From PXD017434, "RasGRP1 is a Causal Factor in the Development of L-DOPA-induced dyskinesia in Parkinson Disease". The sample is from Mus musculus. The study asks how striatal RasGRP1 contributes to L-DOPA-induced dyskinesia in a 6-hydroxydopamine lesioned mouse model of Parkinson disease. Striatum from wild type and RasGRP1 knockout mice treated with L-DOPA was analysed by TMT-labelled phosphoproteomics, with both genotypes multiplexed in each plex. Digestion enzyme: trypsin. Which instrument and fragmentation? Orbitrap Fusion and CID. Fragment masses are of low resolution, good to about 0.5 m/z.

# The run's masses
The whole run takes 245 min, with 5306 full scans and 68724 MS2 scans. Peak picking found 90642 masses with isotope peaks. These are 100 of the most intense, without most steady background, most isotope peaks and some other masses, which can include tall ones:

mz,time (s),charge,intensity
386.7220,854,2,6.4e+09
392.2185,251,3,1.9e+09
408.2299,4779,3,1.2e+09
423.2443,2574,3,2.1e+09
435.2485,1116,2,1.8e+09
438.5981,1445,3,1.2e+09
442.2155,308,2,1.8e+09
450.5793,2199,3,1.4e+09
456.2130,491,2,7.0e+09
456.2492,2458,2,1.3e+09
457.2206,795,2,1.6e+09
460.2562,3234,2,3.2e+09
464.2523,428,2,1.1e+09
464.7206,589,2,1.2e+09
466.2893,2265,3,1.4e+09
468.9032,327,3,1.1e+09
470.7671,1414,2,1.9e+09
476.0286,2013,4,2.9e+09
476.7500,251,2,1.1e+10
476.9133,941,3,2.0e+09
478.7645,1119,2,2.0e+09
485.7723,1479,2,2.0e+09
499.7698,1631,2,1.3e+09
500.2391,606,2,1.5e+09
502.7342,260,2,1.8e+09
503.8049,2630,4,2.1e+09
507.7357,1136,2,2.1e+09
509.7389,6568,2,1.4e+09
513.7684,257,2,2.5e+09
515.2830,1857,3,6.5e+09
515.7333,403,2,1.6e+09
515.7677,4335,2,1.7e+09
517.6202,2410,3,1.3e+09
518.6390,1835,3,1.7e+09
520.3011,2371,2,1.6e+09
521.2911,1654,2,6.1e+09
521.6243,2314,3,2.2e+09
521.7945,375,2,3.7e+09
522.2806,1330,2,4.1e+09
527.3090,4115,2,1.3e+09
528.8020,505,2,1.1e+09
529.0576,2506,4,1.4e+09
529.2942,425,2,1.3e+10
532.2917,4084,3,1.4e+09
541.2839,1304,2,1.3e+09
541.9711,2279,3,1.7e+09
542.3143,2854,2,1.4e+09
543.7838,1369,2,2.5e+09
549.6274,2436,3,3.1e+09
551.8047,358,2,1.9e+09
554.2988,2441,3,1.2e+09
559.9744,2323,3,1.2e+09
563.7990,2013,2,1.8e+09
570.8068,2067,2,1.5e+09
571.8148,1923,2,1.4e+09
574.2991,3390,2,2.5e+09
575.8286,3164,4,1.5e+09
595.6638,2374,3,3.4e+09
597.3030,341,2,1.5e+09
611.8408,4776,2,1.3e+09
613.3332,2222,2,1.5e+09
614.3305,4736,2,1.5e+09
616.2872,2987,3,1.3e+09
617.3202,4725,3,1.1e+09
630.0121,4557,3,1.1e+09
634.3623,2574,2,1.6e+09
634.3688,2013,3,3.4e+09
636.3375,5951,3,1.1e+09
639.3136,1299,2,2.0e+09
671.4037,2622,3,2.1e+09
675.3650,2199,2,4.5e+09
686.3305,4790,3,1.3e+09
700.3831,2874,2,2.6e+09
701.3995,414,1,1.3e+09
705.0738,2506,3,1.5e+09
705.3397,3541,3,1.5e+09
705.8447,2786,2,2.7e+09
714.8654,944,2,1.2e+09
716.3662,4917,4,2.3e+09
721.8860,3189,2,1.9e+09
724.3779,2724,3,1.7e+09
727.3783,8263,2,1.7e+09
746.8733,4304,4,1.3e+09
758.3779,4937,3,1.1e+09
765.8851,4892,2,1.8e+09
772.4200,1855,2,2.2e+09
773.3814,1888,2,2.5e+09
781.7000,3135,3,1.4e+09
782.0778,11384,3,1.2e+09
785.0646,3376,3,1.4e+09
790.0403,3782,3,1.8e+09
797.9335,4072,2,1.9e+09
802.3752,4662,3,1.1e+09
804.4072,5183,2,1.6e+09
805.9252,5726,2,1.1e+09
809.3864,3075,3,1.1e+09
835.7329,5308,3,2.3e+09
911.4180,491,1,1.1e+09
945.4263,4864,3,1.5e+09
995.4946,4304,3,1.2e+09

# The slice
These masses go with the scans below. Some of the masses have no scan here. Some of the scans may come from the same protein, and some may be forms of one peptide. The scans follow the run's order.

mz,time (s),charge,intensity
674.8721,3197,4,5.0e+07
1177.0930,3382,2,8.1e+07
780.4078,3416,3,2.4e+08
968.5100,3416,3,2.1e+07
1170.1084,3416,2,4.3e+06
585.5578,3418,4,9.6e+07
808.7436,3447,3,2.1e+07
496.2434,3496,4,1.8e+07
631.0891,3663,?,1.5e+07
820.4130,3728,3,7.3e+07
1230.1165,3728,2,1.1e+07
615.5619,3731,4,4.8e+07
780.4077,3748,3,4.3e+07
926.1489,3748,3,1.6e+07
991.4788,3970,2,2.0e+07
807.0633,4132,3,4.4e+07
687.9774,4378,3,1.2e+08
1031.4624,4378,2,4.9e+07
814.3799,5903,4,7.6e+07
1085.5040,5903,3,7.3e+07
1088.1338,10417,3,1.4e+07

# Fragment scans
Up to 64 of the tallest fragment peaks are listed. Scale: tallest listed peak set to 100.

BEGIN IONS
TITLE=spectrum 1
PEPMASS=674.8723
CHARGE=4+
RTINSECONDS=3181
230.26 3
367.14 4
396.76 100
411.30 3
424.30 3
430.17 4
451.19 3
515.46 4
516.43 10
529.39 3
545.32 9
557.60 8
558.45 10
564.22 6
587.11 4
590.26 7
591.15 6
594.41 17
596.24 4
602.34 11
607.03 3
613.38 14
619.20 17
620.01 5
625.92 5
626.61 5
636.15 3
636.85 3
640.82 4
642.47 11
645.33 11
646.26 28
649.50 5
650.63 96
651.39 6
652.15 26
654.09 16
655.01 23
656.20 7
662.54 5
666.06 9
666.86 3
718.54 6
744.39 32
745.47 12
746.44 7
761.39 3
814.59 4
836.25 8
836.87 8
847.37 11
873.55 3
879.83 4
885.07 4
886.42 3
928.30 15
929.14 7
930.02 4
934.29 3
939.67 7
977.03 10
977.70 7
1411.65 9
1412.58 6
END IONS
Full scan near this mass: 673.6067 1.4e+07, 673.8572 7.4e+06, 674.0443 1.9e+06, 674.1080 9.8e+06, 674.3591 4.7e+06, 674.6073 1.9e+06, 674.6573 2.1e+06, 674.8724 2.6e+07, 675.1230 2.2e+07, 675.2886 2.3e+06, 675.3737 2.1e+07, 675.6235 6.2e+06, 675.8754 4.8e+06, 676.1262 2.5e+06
Putative peptide: [+229.1629]-AEDGAAPSPSS[+79.9663]ETPK[+229.1629]K[+229.1629]K[+229.1629]
Chance of being right: 0.35
Could also be: [+229.1629]-AEDGAAPSPS[+79.9663]SETPK[+229.1629]K[+229.1629]K[+229.1629], 0.30; [+229.1629]-AEDGAAPSPSSET[+79.9663]PK[+229.1629]K[+229.1629]K[+229.1629], 0.25; [+229.1629]-AEDGAAPS[+79.9663]PSSETPK[+229.1629]K[+229.1629]K[+229.1629], 0.05
The doubt is over which residue is modified.
Source protein: Myristoylated alanine-rich C-kinase substrate (Marcks, P26645)
Fragment assignments (top candidate): 430.17 (b2) | 545.32 (b3) | 558.45 (y8 3+) | 594.41 (y4 2+) | 602.34 (b4) | 645.33 (a5 or y5 2+) | 650.63 (p-H3PO4 4+) | 652.15 (y11 3+) | 744.39 (b6) | 745.47 (b6 isotope) | 836.25 (y9-H3PO4 2+) | 879.83 (y10-H3PO4 2+) | 885.07 (y9 2+) | 977.03 (y11 2+) | 1411.65 (b13-H3PO4) | 1412.58 (b13-H3PO4 isotope)

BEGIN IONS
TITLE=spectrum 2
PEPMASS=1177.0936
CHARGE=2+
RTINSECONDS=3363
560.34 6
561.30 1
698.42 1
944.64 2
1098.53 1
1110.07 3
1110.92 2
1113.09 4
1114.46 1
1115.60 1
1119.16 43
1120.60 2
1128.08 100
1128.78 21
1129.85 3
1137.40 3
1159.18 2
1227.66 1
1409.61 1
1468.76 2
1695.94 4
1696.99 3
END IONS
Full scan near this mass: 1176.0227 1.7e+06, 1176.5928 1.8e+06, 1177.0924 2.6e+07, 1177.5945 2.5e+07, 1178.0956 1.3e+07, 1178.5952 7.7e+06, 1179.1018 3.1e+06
Putative peptide: [+229.1629]-GEATAERPGEAAVASS[+79.9663]PSK[+229.1629]
Chance of being right: 0.75
Could also be: [+229.1629]-GEATAERPGEAAVAS[+79.9663]SPSK[+229.1629], 0.10
The doubt is over which residue is modified.
Source protein: Myristoylated alanine-rich C-kinase substrate (Marcks, P26645)
Fragment assignments (top candidate): 1098.53 (b9) | 1128.08 (p-H3PO4 2+) | 1227.66 (b10) | 1468.76 (b13) | 1695.94 (b16-H3PO4) | 1696.99 (b16-H3PO4 isotope)

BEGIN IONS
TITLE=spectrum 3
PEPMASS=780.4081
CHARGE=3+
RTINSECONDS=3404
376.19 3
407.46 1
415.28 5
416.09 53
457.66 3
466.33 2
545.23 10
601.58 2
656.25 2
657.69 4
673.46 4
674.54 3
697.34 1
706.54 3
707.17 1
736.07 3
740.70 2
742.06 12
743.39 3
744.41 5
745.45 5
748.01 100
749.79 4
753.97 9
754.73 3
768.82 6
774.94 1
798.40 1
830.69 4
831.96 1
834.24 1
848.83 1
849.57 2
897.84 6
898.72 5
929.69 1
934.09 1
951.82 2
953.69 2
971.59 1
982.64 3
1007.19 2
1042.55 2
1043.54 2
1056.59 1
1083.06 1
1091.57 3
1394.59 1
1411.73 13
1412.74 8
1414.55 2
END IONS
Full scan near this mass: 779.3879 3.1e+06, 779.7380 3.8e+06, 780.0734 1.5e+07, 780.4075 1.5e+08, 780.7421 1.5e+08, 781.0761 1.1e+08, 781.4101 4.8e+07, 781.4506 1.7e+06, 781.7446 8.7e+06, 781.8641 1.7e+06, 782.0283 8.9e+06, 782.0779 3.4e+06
Putative peptide: [+229.1629]-AEDGAAPSPSS[+79.9663]ETPK[+229.1629]K[+229.1629]
Chance of being right: 0.40
Could also be: [+229.1629]-AEDGAAPSPS[+79.9663]SETPK[+229.1629]K[+229.1629], 0.25; [+229.1629]-AEDGAAPSPSSET[+79.9663]PK[+229.1629]K[+229.1629], 0.25; [+229.1629]-AEDGAAPS[+79.9663]PSSETPK[+229.1629]K[+229.1629], 0.10
The doubt is over which residue is modified.
Source protein: Myristoylated alanine-rich C-kinase substrate (Marcks, P26645)
Fragment assignments (top candidate): 376.19 (y1) | 416.09 (y3 2+) | 545.23 (b3) | 673.46 (b5) | 744.41 (b6) | 748.01 (p-H3PO4 3+) | 830.69 (y3) | 897.84 (y13 2+) | 982.64 (b15 2+) | 1411.73 (y8) | 1412.74 (y8 isotope)

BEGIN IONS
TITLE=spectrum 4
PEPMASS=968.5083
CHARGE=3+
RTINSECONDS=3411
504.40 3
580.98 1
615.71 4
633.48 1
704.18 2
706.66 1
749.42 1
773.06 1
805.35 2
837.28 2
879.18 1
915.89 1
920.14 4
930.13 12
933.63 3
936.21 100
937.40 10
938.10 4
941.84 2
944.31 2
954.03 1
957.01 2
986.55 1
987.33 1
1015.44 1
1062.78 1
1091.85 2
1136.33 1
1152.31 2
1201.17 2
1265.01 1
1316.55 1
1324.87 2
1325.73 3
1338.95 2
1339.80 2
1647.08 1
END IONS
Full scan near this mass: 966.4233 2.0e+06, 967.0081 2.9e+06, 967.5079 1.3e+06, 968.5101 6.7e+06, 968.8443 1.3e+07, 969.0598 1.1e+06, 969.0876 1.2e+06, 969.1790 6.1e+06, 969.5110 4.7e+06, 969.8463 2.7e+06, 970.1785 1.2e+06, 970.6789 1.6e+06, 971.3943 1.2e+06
Putative peptide: [+229.1629]-SK[+229.1629]K[+229.1629]ES[+79.9663]GEGAEAEGATAEGAK[+229.1629]
Chance of being right: 0.60
Could also be: [+229.1629]-S[+79.9663]K[+229.1629]K[+229.1629]ESGEGAEAEGATAEGAK[+229.1629], 0.35
The doubt is over which residue is modified.
Source protein: Myristoylated alanine-rich C-kinase substrate (Marcks, P26645)
Fragment assignments (top candidate): 504.40 (y3) | 615.71 (b5-H3PO4 2+) | 837.28 (b10-H3PO4 2+) | 933.63 (y8) | 936.21 (p-H3PO4 3+) | 1091.85 (b15-H2O 2+)

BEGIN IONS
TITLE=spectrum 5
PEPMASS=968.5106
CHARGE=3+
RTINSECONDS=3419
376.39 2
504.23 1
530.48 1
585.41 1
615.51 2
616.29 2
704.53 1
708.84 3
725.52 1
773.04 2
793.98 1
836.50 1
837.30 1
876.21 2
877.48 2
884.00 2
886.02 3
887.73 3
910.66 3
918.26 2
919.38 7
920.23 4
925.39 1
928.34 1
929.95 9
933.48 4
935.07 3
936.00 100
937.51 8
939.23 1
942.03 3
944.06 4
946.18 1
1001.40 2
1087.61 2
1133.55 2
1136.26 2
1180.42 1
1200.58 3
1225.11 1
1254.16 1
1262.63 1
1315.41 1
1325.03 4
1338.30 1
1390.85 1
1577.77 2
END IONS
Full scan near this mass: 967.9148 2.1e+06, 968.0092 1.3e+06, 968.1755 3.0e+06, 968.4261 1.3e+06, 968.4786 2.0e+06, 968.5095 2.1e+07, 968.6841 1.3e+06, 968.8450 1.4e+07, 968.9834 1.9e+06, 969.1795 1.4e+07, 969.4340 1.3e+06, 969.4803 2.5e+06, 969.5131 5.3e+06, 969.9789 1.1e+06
Putative peptide: [+229.1629]-S[+79.9663]K[+229.1629]K[+229.1629]ESGEGAEAEGATAEGAK[+229.1629]
Chance of being right: 0.65
Could also be: [+229.1629]-SK[+229.1629]K[+229.1629]ES[+79.9663]GEGAEAEGATAEGAK[+229.1629], 0.35
The doubt is over which residue is modified.
Source protein: Myristoylated alanine-rich C-kinase substrate (Marcks, P26645)
Fragment assignments (top candidate): 708.84 (b7-H3PO4 2+) | 886.02 (b10 2+) | 933.48 (y8) | 936.00 (p-H3PO4 3+) | 937.51 (b12-H3PO4 2+) | 1001.40 (b14-H3PO4 2+) | 1200.58 (b17 2+)

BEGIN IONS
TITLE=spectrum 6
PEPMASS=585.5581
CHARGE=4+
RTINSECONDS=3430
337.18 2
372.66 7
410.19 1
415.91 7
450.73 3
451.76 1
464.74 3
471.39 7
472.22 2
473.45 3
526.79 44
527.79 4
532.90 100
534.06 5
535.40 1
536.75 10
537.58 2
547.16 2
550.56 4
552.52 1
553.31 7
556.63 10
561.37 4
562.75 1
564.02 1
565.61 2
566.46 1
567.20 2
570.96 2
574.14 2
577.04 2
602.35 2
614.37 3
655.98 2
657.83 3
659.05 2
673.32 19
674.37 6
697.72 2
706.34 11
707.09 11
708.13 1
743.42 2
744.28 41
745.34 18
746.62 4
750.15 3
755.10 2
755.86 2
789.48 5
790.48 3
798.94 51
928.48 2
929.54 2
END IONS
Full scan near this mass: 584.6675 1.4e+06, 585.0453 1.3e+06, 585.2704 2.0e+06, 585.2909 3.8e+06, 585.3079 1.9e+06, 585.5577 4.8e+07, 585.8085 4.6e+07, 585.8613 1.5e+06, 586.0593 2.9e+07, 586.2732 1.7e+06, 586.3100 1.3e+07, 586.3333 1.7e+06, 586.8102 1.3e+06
Putative peptide: [+229.1629]-AEDGAAPSPSSET[+79.9663]PK[+229.1629]K[+229.1629]
Chance of being right: 0.80
Could also be: [+229.1629]-AEDGAAPSPSS[+79.9663]ETPK[+229.1629]K[+229.1629], 0.15
The doubt is over which residue is modified.
Source protein: Myristoylated alanine-rich C-kinase substrate (Marcks, P26645)
Fragment assignments (top candidate): 464.74 (b8 2+) | 526.79 (y10-H2O 3+) | 532.90 (y10 3+) | 556.63 (y11 3+ or b10 2+) | 602.35 (b4) | 673.32 (b5) | 674.37 (b5 isotope) | 706.34 (y8 2+ or b13-H3PO4 2+) | 744.28 (b6) | 745.34 (b6 isotope)

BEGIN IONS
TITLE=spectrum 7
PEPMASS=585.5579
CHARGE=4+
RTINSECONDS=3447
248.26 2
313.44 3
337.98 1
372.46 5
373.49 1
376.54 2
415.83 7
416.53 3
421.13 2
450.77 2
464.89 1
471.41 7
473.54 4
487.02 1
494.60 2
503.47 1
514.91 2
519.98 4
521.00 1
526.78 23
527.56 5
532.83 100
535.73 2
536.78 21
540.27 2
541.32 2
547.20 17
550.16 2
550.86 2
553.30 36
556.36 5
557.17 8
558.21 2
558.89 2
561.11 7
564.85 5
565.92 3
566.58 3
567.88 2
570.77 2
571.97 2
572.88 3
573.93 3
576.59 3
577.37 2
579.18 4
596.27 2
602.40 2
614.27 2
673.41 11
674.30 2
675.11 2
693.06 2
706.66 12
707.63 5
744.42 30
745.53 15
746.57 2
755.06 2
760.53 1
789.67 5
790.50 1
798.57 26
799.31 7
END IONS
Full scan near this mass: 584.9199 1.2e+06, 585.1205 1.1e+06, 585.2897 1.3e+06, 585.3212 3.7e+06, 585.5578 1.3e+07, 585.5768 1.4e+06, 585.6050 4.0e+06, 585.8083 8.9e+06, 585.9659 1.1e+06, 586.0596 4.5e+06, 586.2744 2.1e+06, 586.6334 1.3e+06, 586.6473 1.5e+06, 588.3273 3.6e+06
Putative peptide: [+229.1629]-AEDGAAPSPSSET[+79.9663]PK[+229.1629]K[+229.1629]
Chance of being right: 0.85
Could also be: [+229.1629]-AEDGAAPSPSS[+79.9663]ETPK[+229.1629]K[+229.1629], 0.10
The doubt is over which residue is modified.
Source protein: Myristoylated alanine-rich C-kinase substrate (Marcks, P26645)
Fragment assignments (top candidate): 526.78 (y10-H2O 3+) | 532.83 (y10 3+) | 602.40 (b4) | 673.41 (b5) | 674.30 (b5 isotope) | 706.66 (y8 2+ or b13-H3PO4 2+) | 744.42 (b6) | 745.53 (b6 isotope) | 798.57 (y10 2+)

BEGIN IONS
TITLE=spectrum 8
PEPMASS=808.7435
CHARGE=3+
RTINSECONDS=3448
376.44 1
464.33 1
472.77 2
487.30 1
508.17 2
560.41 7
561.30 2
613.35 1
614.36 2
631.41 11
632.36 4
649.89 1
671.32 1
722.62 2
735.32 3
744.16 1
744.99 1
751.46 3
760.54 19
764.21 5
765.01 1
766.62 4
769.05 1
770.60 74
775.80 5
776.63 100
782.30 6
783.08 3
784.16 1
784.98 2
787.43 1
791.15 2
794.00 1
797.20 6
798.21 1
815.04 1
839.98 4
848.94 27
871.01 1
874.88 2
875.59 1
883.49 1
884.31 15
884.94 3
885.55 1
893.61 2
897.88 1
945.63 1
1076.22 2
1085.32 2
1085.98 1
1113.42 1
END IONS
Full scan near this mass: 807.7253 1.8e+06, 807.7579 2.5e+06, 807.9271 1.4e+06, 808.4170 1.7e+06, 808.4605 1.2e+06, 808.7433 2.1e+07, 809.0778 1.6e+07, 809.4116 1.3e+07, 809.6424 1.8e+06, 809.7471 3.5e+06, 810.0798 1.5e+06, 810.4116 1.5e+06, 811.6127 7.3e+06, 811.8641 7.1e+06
Putative peptide: [+229.1629]-GEATAERPGEAAVASS[+79.9663]PSK[+229.1629]A
Chance of being right: 0.70
Could also be: [+229.1629]-GEATAERPGEAAVAS[+79.9663]SPSK[+229.1629]A, 0.05
The doubt is over which residue is modified.
Source protein: Myristoylated alanine-rich C-kinase substrate (Marcks, P26645), if the peptide is right
Fragment assignments (top candidate): 472.77 (b7 2+) | 560.41 (a4) | 631.41 (y4) | 632.36 (y4 isotope) | 760.54 (a6) | 770.60 (b14 2+)

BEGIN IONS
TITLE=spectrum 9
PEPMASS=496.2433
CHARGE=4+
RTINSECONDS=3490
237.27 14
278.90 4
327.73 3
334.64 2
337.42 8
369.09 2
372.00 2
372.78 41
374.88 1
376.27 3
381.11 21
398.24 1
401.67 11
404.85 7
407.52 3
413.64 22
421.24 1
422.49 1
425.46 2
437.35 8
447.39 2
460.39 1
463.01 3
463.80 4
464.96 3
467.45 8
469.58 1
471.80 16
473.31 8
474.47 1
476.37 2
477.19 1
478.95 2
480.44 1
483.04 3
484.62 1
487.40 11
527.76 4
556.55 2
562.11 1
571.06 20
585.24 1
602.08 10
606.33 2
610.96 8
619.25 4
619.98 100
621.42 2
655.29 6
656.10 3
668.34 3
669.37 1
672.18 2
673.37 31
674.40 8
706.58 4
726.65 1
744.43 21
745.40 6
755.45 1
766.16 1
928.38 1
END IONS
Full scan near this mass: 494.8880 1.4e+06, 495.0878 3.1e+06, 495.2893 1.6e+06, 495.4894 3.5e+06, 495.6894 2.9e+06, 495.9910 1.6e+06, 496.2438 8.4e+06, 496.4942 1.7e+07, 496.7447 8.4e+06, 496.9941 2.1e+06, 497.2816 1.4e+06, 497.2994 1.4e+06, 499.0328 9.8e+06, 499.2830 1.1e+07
Relative to scan 7, this peptide measures about 357.26 Da lighter. Shared peaks include that scan's b4, b5 and b6. Moved by the same mass, divided by the ion's charge: that scan's y10 2+ to 619.98 (y9 2+ here).
Putative peptide: [+229.1629]-AEDGAAPSPSSET[+79.9663]PK[+229.1629]
Chance of being right: 0.90
Could also be: nothing close
Source protein: Myristoylated alanine-rich C-kinase substrate (Marcks, P26645)
Fragment assignments: 237.27 (y2 2+) | 278.90 (y3-H3PO4 2+) | 327.73 (y3 2+) | 372.78 (b6 2+) | 376.27 (y1) | 471.80 (p-H3PO4 4+) | 473.31 (y2) | 474.47 (y2 isotope) | 527.76 (y7 2+) | 571.06 (y9-H3PO4 2+ or y8 2+) | 602.08 (b4) | 610.96 (y9-H2O 2+) | 619.98 (y9 2+) | 673.37 (b5) | 674.40 (b5 isotope) | 706.58 (b13-H3PO4 2+) | 744.43 (b6) | 745.40 (b6 isotope)

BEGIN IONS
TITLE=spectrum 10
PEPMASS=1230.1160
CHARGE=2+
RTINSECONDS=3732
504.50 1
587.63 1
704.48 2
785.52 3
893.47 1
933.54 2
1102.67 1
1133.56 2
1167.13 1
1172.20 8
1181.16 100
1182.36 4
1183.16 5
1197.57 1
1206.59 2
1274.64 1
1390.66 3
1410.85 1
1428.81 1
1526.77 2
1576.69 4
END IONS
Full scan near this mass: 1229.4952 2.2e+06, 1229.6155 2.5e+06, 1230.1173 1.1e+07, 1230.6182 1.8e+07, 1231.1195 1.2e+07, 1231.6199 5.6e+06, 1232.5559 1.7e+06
Putative peptide: [+229.1629]-K[+229.1629]ES[+79.9663]GEGAEAEGATAEGAK[+229.1629]
Chance of being right: 0.90
Could also be: nothing close
Source protein: Myristoylated alanine-rich C-kinase substrate (Marcks, P26645)
Fragment assignments: 704.48 (y5) | 785.52 (b3-H3PO4) | 933.54 (y8) | 1133.56 (y10) | 1181.16 (p-H3PO4 2+) | 1197.57 (b7) | 1390.66 (y13) | 1428.81 (b10-H3PO4) | 1526.77 (b10) | 1576.69 (y15)

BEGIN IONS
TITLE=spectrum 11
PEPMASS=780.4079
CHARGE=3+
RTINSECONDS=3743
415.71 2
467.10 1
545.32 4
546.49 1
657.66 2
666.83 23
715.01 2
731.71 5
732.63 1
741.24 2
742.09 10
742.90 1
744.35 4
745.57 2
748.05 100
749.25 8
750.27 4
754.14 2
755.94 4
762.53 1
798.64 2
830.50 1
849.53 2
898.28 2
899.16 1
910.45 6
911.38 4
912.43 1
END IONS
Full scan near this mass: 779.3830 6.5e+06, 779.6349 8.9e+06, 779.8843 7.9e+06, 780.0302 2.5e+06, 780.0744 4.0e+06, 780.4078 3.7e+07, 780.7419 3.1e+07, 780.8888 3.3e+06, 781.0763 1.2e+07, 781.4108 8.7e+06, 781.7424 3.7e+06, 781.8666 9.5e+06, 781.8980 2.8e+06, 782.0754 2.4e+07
Putative peptide: [+229.1629]-AEDGAAPS[+79.9663]PSSETPK[+229.1629]K[+229.1629]
Chance of being right: 0.75
Could also be: [+229.1629]-AEDGAAPSPSSET[+79.9663]PK[+229.1629]K[+229.1629], 0.05; [+229.1629]-AEDGAAPSPS[+79.9663]SETPK[+229.1629]K[+229.1629], 0.05
The doubt is over which residue is modified.
Source protein: Myristoylated alanine-rich C-kinase substrate (Marcks, P26645)
Fragment assignments (top candidate): 545.32 (b3) | 546.49 (b3 isotope) | 666.83 (y8 2+) | 744.35 (b6) | 748.05 (p-H3PO4 3+) | 798.64 (y10 2+) | 898.28 (y13 2+) | 910.45 (b8-H3PO4) | 911.38 (b8-H3PO4 isotope)

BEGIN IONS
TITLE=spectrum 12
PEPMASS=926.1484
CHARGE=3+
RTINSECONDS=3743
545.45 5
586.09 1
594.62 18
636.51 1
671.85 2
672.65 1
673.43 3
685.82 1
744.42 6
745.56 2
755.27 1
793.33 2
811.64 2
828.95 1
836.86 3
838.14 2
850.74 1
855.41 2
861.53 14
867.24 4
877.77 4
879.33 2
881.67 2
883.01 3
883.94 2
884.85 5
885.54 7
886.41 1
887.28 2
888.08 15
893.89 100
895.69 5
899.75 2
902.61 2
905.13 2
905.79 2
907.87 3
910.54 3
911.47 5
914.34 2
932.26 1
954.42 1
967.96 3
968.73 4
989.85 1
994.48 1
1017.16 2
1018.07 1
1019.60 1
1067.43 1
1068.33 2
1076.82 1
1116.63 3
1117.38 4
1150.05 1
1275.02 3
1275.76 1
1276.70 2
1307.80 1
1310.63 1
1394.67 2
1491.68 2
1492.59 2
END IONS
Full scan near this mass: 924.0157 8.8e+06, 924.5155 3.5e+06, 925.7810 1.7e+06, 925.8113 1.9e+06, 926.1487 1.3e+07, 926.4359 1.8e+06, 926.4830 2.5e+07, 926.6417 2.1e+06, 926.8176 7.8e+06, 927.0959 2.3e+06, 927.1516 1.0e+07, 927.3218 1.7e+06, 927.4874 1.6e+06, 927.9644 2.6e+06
Compared with scan 7, the neutral mass is about 437.22 Da heavier. The peaks in common include scan 7's b5 and b6. Shifted by that mass, divided by the ion's charge: scan 7's y10 2+ to 1017.16 (y11 2+ here).
Putative peptide: [+229.1629]-AEDGAAPS[+79.9663]PSSET[+79.9663]PK[+229.1629]K[+229.1629]K[+229.1629]
Chance of being right: 0.70
Could also be: [+229.1629]-AEDGAAPS[+79.9663]PSS[+79.9663]ETPK[+229.1629]K[+229.1629]K[+229.1629], 0.10; [+229.1629]-AEDGAAPS[+79.9663]PS[+79.9663]SETPK[+229.1629]K[+229.1629]K[+229.1629], 0.10; [+229.1629]-AEDGAAPSPS[+79.9663]SET[+79.9663]PK[+229.1629]K[+229.1629]K[+229.1629], 0.05
The doubt is over which residue is modified.
Source protein: Myristoylated alanine-rich C-kinase substrate (Marcks, P26645)
Fragment assignments (top candidate): 545.45 (b3) | 594.62 (y4 2+) | 673.43 (b5) | 744.42 (b6) | 745.56 (b6 isotope) | 893.89 (p-H3PO4 3+) | 910.54 (b8-H3PO4) | 1017.16 (y11 2+) | 1116.63 (y14 2+) | 1310.63 (b12-H3PO4) | 1491.68 (b13-H3PO4) | 1492.59 (b13-H3PO4 isotope)

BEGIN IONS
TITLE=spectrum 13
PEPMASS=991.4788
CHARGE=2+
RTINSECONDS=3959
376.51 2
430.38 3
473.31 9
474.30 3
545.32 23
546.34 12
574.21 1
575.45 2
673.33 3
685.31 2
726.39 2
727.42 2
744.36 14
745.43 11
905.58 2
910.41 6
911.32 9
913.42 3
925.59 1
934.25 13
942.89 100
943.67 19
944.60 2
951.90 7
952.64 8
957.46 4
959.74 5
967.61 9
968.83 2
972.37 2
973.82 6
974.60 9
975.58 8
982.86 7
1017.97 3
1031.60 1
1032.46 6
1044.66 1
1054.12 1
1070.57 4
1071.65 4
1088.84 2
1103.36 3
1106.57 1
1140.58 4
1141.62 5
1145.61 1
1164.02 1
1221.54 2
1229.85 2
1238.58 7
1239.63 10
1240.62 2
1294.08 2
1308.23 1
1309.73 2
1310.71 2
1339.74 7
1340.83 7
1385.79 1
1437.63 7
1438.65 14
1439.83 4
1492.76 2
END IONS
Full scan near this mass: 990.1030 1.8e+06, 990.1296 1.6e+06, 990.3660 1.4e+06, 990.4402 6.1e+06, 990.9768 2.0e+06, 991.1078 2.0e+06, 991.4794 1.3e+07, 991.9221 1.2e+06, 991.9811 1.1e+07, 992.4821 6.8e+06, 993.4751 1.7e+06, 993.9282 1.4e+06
Same neutral mass as scan 9, at another charge, but 8 min later. A modification may sit on another residue here, which would move the fragments between the two sites. Recurring here: that scan's b5, b6 and y2.
Putative peptide: [+229.1629]-AEDGAAPS[+79.9663]PSSETPK[+229.1629]
Chance of being right: 0.80
Could also be: [+229.1629]-AEDGAAPSPSS[+79.9663]ETPK[+229.1629], 0.05; [+229.1629]-AEDGAAPSPS[+79.9663]SETPK[+229.1629], 0.05
The doubt is over which residue is modified.
Source protein: Myristoylated alanine-rich C-kinase substrate (Marcks, P26645)
Fragment assignments (top candidate): 430.38 (b2) | 473.31 (y2) | 474.30 (y2 isotope) | 545.32 (b3) | 673.33 (b5) | 685.31 (y4-H2O) | 726.39 (b6-H2O) | 744.36 (b6) | 910.41 (b8-H3PO4) | 942.89 (p-H3PO4 2+) | 957.46 (y7-NH3) | 974.60 (y7) | 1140.58 (y9-H3PO4) | 1141.62 (y8) | 1238.58 (y9) | 1339.74 (y12-H3PO4) | 1340.83 (y12-H3PO4 isotope) | 1437.63 (y12)

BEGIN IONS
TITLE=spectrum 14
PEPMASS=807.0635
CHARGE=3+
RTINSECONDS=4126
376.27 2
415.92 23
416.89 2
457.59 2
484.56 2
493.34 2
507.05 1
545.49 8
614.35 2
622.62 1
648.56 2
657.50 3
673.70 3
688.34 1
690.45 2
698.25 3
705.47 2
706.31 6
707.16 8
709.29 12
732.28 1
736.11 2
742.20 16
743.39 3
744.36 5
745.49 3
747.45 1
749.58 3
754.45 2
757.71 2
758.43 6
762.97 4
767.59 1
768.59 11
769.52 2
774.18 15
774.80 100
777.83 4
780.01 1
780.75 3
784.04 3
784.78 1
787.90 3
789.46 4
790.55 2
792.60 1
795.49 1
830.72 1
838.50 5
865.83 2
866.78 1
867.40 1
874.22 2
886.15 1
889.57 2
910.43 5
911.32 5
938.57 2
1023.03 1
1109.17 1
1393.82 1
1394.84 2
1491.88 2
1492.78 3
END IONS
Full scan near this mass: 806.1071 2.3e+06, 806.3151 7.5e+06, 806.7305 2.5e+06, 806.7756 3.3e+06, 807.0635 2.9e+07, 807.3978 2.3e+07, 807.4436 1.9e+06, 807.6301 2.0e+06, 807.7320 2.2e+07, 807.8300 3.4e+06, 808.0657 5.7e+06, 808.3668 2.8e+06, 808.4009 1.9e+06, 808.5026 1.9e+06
Relative to scan 7, this peptide measures about 79.97 Da heavier. The peaks in common include scan 7's b5 and b6. Shifted by that mass, divided by the ion's charge: scan 7's y10 2+ to 838.50.
Putative peptide: [+229.1629]-AEDGAAPS[+79.9663]PSSET[+79.9663]PK[+229.1629]K[+229.1629]
Chance of being right: 0.65
Could also be: [+229.1629]-AEDGAAPSPS[+79.9663]SET[+79.9663]PK[+229.1629]K[+229.1629], 0.15; [+229.1629]-AEDGAAPS[+79.9663]PSS[+79.9663]ETPK[+229.1629]K[+229.1629], 0.10
The doubt is over which residue is modified.
Source protein: Myristoylated alanine-rich C-kinase substrate (Marcks, P26645)
Fragment assignments (top candidate): 415.92 (y3 2+) | 545.49 (b3) | 657.50 (y8-H3PO4 2+) | 673.70 (b5) | 744.36 (b6) | 774.80 (p-H3PO4 3+) | 838.50 (y10 2+) | 1491.88 (b13-H3PO4) | 1492.78 (b13-H3PO4 isotope)

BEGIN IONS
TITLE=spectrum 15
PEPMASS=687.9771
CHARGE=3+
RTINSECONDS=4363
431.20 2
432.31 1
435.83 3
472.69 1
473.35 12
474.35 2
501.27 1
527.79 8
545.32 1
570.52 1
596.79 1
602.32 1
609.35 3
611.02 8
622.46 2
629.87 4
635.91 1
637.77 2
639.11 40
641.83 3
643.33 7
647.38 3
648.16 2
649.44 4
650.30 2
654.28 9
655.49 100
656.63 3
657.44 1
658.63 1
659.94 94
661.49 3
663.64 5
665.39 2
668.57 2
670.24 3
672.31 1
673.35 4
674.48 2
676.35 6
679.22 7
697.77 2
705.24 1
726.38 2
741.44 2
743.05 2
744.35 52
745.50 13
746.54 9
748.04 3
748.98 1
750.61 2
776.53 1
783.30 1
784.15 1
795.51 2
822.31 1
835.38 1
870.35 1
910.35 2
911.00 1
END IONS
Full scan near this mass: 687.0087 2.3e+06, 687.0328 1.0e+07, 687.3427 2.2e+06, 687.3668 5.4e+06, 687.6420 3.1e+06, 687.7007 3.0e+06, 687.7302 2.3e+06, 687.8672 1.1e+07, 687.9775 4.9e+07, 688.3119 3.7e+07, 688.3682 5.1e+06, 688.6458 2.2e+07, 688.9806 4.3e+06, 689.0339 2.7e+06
Against scan 9, the neutral mass is about 79.97 Da heavier. Recurring here: that scan's b5, b6, y2 and y7 2+. Shifted by that mass, divided by the ion's charge: scan 9's y9 2+ to 659.94.
Putative peptide: [+229.1629]-AEDGAAPS[+79.9663]PSSET[+79.9663]PK[+229.1629]
Chance of being right: 0.95
Could also be: nothing close
Source protein: Myristoylated alanine-rich C-kinase substrate (Marcks, P26645)
Fragment assignments: 473.35 (y2) | 474.35 (y2 isotope) | 527.79 (y7 2+) | 611.02 (y9-H3PO4 2+ or y8 2+) | 654.28 (y3) | 655.49 (p-H3PO4 3+) | 659.94 (y9 2+) | 673.35 (b5) | 674.48 (b5 isotope) | 744.35 (b6) | 745.50 (b6 isotope)

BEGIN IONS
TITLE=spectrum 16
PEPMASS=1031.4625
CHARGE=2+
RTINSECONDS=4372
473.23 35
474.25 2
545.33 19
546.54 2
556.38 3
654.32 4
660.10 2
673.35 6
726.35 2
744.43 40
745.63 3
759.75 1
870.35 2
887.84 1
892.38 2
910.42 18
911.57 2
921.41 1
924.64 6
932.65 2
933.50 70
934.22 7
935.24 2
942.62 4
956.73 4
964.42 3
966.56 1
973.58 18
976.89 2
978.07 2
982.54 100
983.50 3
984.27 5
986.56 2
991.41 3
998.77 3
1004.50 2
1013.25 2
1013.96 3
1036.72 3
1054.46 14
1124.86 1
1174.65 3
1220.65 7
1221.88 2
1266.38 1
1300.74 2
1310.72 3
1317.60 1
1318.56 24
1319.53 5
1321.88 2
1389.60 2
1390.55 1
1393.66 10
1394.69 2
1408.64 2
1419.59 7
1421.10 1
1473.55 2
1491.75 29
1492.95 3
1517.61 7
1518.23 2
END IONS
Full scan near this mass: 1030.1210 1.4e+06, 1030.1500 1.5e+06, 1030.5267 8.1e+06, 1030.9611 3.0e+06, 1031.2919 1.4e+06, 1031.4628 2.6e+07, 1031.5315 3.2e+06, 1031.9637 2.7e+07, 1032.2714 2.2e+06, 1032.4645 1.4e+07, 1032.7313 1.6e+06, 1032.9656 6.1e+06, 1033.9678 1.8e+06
The same neutral mass as scan 15, in a different charge state and at about the same time. The peaks in common include that scan's b5, b6, y2 and y3.
Putative peptide: [+229.1629]-AEDGAAPS[+79.9663]PSSET[+79.9663]PK[+229.1629]
Chance of being right: 0.98
Could also be: nothing close
Source protein: Myristoylated alanine-rich C-kinase substrate (Marcks, P26645)
Fragment assignments: 473.23 (y2) | 474.25 (y2 isotope) | 545.33 (b3) | 556.38 (y3-H3PO4) | 654.32 (y3) | 673.35 (b5) | 726.35 (b6-H2O) | 744.43 (b6) | 870.35 (y5) | 910.42 (b8-H3PO4) | 911.57 (b8-H3PO4 isotope) | 982.54 (p-H3PO4 2+) | 991.41 (b8-NH3) | 1054.46 (y7) | 1220.65 (y9-H3PO4) | 1310.72 (b12-H3PO4) | 1318.56 (y9) | 1319.53 (y9 isotope) | 1389.60 (y10) | 1419.59 (y12-H3PO4) | 1491.75 (b13-H3PO4) | 1517.61 (y12)

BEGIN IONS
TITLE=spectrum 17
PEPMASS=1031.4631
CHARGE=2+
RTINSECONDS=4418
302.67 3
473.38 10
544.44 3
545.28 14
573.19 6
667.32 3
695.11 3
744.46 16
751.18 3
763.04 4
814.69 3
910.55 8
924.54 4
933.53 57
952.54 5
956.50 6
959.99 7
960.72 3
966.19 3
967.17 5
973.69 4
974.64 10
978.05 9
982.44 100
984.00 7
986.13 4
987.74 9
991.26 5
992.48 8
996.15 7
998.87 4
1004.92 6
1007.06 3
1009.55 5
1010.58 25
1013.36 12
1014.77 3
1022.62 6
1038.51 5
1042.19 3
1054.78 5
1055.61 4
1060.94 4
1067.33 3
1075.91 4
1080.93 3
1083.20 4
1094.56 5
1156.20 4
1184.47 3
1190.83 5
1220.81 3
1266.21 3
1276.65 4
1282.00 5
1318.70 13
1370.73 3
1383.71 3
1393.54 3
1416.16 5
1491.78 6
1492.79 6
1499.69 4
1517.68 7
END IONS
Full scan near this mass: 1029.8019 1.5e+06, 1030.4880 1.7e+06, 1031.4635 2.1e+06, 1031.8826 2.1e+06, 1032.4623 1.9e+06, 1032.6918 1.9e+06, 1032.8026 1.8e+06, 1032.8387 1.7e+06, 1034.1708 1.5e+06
Same precursor as scan 16. Shared peaks include that scan's b3, b6, y2, y9 and y12.
Putative peptide: [+229.1629]-AEDGAAPS[+79.9663]PSSET[+79.9663]PK[+229.1629]
Chance of being right: 0.80
Could also be: [+229.1629]-AEDGAAPS[+79.9663]PSS[+79.9663]ETPK[+229.1629], 0.15
The doubt is over which residue is modified.
Source protein: Myristoylated alanine-rich C-kinase substrate (Marcks, P26645)
Fragment assignments (top candidate): 473.38 (y2) | 545.28 (b3) | 744.46 (b6) | 910.55 (b8-H3PO4) | 956.50 (y7-H3PO4) | 982.44 (p-H3PO4 2+) | 1022.62 (p-H2O 2+) | 1094.56 (b10-H3PO4) | 1318.70 (y9) | 1491.78 (b13-H3PO4) | 1492.79 (b13-H3PO4 isotope) | 1499.69 (y12-H2O) | 1517.68 (y12)

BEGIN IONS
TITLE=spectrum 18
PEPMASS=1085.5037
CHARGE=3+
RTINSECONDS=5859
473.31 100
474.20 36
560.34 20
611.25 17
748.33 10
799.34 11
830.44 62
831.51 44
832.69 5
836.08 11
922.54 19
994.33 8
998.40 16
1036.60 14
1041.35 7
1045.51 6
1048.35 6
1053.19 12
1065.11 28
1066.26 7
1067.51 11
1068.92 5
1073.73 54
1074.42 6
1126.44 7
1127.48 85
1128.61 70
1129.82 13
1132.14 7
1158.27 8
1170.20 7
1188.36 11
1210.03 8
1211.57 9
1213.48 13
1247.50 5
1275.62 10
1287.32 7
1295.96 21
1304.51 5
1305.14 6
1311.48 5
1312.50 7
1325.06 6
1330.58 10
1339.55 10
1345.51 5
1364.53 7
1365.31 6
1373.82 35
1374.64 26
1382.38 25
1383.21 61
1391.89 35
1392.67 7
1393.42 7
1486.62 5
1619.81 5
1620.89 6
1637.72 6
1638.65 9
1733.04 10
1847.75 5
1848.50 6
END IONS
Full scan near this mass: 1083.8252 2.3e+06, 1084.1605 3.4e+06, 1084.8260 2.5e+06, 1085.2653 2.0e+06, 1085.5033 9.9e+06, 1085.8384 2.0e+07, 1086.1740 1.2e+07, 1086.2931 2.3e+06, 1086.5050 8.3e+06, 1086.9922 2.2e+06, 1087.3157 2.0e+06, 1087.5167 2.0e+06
Putative peptide: [+229.1629]-EAAEAEPAEPSSPAAEAEGAS[+79.9663]ASSTSSPK[+229.1629]
Chance of being right: 0.40
Could also be: [+229.1629]-EAAEAEPAEPSS[+79.9663]PAAEAEGASASSTSSPK[+229.1629], 0.30; [+229.1629]-EAAEAEPAEPSSPAAEAEGASASS[+79.9663]TSSPK[+229.1629], 0.05
The doubt is over which residue is modified.
Source protein: Myristoylated alanine-rich C-kinase substrate (Marcks, P26645), if the peptide is right
Fragment assignments (top candidate): 473.31 (y2) | 474.20 (y2 isotope) | 560.34 (y3) | 748.33 (y5) | 830.44 (b6) | 836.08 (y15-H2O 2+) | 922.54 (y7) | 998.40 (b8) | 1053.19 (p-H3PO4 3+) | 1127.48 (b9) | 1128.61 (b9 isotope) | 1158.27 (b22-H2O 2+) | 1213.48 (y23 2+ or y10-H2O) | 1311.48 (b11) | 1339.55 (b26-H2O 2+ or b26-NH3 2+) | 1391.89 (b27 2+) | 1619.81 (b15-H2O) | 1620.89 (b15-H2O isotope) | 1637.72 (b15)

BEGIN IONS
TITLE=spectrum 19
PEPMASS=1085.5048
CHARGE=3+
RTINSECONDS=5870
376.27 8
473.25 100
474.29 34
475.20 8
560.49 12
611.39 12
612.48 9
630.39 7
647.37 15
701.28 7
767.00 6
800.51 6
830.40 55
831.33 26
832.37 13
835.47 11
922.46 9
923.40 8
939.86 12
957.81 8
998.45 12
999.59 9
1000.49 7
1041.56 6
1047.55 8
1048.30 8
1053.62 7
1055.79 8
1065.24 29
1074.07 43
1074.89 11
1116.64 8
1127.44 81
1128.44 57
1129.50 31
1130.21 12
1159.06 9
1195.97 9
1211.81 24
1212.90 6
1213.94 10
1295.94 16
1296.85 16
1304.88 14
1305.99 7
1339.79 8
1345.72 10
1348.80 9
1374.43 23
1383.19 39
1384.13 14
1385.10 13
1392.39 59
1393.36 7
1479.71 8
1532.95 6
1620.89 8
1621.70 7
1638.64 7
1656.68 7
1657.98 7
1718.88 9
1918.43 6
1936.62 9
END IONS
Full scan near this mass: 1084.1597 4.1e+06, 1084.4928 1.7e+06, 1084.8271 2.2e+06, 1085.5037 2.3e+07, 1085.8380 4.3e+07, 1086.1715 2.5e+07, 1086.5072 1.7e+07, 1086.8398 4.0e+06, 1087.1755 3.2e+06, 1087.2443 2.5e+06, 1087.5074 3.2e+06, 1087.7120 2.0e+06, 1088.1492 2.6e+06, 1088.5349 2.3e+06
Putative peptide: [+229.1629]-EAAEAEPAEPSSPAAEAEGAS[+79.9663]ASSTSSPK[+229.1629]
Chance of being right: 0.45
Could also be: [+229.1629]-EAAEAEPAEPSS[+79.9663]PAAEAEGASASSTSSPK[+229.1629], 0.25; [+229.1629]-EAAEAEPAEPSSPAAEAEGASAS[+79.9663]STSSPK[+229.1629], 0.10
The doubt is over which residue is modified.
Source protein: Myristoylated alanine-rich C-kinase substrate (Marcks, P26645)
Fragment assignments (top candidate): 376.27 (y1) | 473.25 (y2) | 474.29 (y2 isotope) | 560.49 (y3) | 647.37 (y4) | 701.28 (b5) | 800.51 (y14-H2O 2+) | 830.40 (b6) | 831.33 (b6 isotope) | 835.47 (y6) | 922.46 (y7) | 998.45 (b8) | 999.59 (b8 isotope) | 1127.44 (b9) | 1128.44 (b9 isotope) | 1304.88 (b25 2+)

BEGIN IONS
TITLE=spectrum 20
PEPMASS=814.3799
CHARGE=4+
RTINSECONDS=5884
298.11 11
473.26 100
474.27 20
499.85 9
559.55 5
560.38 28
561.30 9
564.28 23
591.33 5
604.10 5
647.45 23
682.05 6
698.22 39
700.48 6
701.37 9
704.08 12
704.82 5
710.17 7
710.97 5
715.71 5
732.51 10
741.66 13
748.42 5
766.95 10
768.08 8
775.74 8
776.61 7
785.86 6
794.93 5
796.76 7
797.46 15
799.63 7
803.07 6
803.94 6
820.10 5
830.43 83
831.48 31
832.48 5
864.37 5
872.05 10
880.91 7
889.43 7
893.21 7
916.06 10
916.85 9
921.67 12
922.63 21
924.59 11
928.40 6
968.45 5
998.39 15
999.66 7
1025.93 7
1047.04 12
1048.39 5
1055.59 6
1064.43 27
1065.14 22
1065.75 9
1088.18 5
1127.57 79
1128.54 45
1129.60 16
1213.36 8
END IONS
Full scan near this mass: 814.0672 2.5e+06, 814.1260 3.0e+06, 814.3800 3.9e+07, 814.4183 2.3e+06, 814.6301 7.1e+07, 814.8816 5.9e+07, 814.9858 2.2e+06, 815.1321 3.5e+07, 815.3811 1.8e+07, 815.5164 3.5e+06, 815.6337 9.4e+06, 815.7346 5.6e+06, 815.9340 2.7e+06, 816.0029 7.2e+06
Putative peptide: [+229.1629]-EAAEAEPAEPSS[+79.9663]PAAEAEGASASSTSSPK[+229.1629]
Chance of being right: 0.65
Could also be: [+229.1629]-EAAEAEPAEPS[+79.9663]SPAAEAEGASASSTSSPK[+229.1629], 0.10; [+229.1629]-EAAEAEPAEPSSPAAEAEGAS[+79.9663]ASSTSSPK[+229.1629], 0.10
The doubt is over which residue is modified.
Source protein: Myristoylated alanine-rich C-kinase substrate (Marcks, P26645)
Fragment assignments (top candidate): 473.26 (y2) | 474.27 (y2 isotope) | 499.85 (b8 2+) | 560.38 (y3) | 561.30 (y3 isotope) | 564.28 (b9 2+) | 647.45 (y4) | 701.37 (b5) | 748.42 (y5) | 830.43 (b6) | 831.48 (b6 isotope) | 922.63 (y7) | 998.39 (b8) | 1055.59 (y20-H2O 2+) | 1064.43 (y20 2+) | 1088.18 (b20 2+) | 1127.57 (b9) | 1128.54 (b9 isotope)

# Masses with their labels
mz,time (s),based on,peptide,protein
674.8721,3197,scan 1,[+229.1629]-AEDGAAPSPSS[+79.9663]ETPK[+229.1629]K[+229.1629]K[+229.1629] (site uncertain),Marcks
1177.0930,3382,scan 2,[+229.1629]-GEATAERPGEAAVASS[+79.9663]PSK[+229.1629] (site uncertain),Marcks
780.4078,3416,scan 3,[+229.1629]-AEDGAAPSPSS[+79.9663]ETPK[+229.1629]K[+229.1629] (site uncertain),Marcks
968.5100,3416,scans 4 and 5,[+229.1629]-S[+79.9663]K[+229.1629]K[+229.1629]ESGEGAEAEGATAEGAK[+229.1629] (site uncertain),Marcks
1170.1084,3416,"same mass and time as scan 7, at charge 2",[+229.1629]-AEDGAAPSPSSET[+79.9663]PK[+229.1629]K[+229.1629] (site uncertain),Marcks
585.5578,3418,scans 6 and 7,[+229.1629]-AEDGAAPSPSSET[+79.9663]PK[+229.1629]K[+229.1629] (site uncertain),Marcks
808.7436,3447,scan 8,[+229.1629]-GEATAERPGEAAVASS[+79.9663]PSK[+229.1629]A (uncertain),"Marcks, if the peptide is right"
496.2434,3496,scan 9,[+229.1629]-AEDGAAPSPSSET[+79.9663]PK[+229.1629],Marcks
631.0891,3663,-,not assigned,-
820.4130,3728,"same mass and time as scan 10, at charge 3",[+229.1629]-K[+229.1629]ES[+79.9663]GEGAEAEGATAEGAK[+229.1629],Marcks
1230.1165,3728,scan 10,[+229.1629]-K[+229.1629]ES[+79.9663]GEGAEAEGATAEGAK[+229.1629],Marcks
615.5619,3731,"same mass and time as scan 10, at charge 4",[+229.1629]-K[+229.1629]ES[+79.9663]GEGAEAEGATAEGAK[+229.1629],Marcks
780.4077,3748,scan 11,[+229.1629]-AEDGAAPS[+79.9663]PSSETPK[+229.1629]K[+229.1629] (site uncertain),Marcks
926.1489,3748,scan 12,[+229.1629]-AEDGAAPS[+79.9663]PSSET[+79.9663]PK[+229.1629]K[+229.1629]K[+229.1629] (site uncertain),Marcks
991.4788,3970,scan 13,[+229.1629]-AEDGAAPS[+79.9663]PSSETPK[+229.1629] (site uncertain),Marcks
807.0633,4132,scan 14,[+229.1629]-AEDGAAPS[+79.9663]PSSET[+79.9663]PK[+229.1629]K[+229.1629] (site uncertain),Marcks
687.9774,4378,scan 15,[+229.1629]-AEDGAAPS[+79.9663]PSSET[+79.9663]PK[+229.1629],Marcks
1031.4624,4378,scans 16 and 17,[+229.1629]-AEDGAAPS[+79.9663]PSSET[+79.9663]PK[+229.1629],Marcks
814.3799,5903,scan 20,[+229.1629]-EAAEAEPAEPSS[+79.9663]PAAEAEGASASSTSSPK[+229.1629] (site uncertain),Marcks
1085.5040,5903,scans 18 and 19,[+229.1629]-EAAEAEPAEPSSPAAEAEGAS[+79.9663]ASSTSSPK[+229.1629] (site uncertain),Marcks
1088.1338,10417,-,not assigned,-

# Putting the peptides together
- Scans 1, 2, 3, 4, 5, 6, 7, 9, 10, 11, 12, 13, 14, 15, 16, 17, 19 and 20: 7 peptides of Myristoylated alanine-rich C-kinase substrate (Marcks, P26645). These scans cover residues 12-30, 102-147 and 167-186 of its 309 residues. Scans 8 and 18 may belong here too.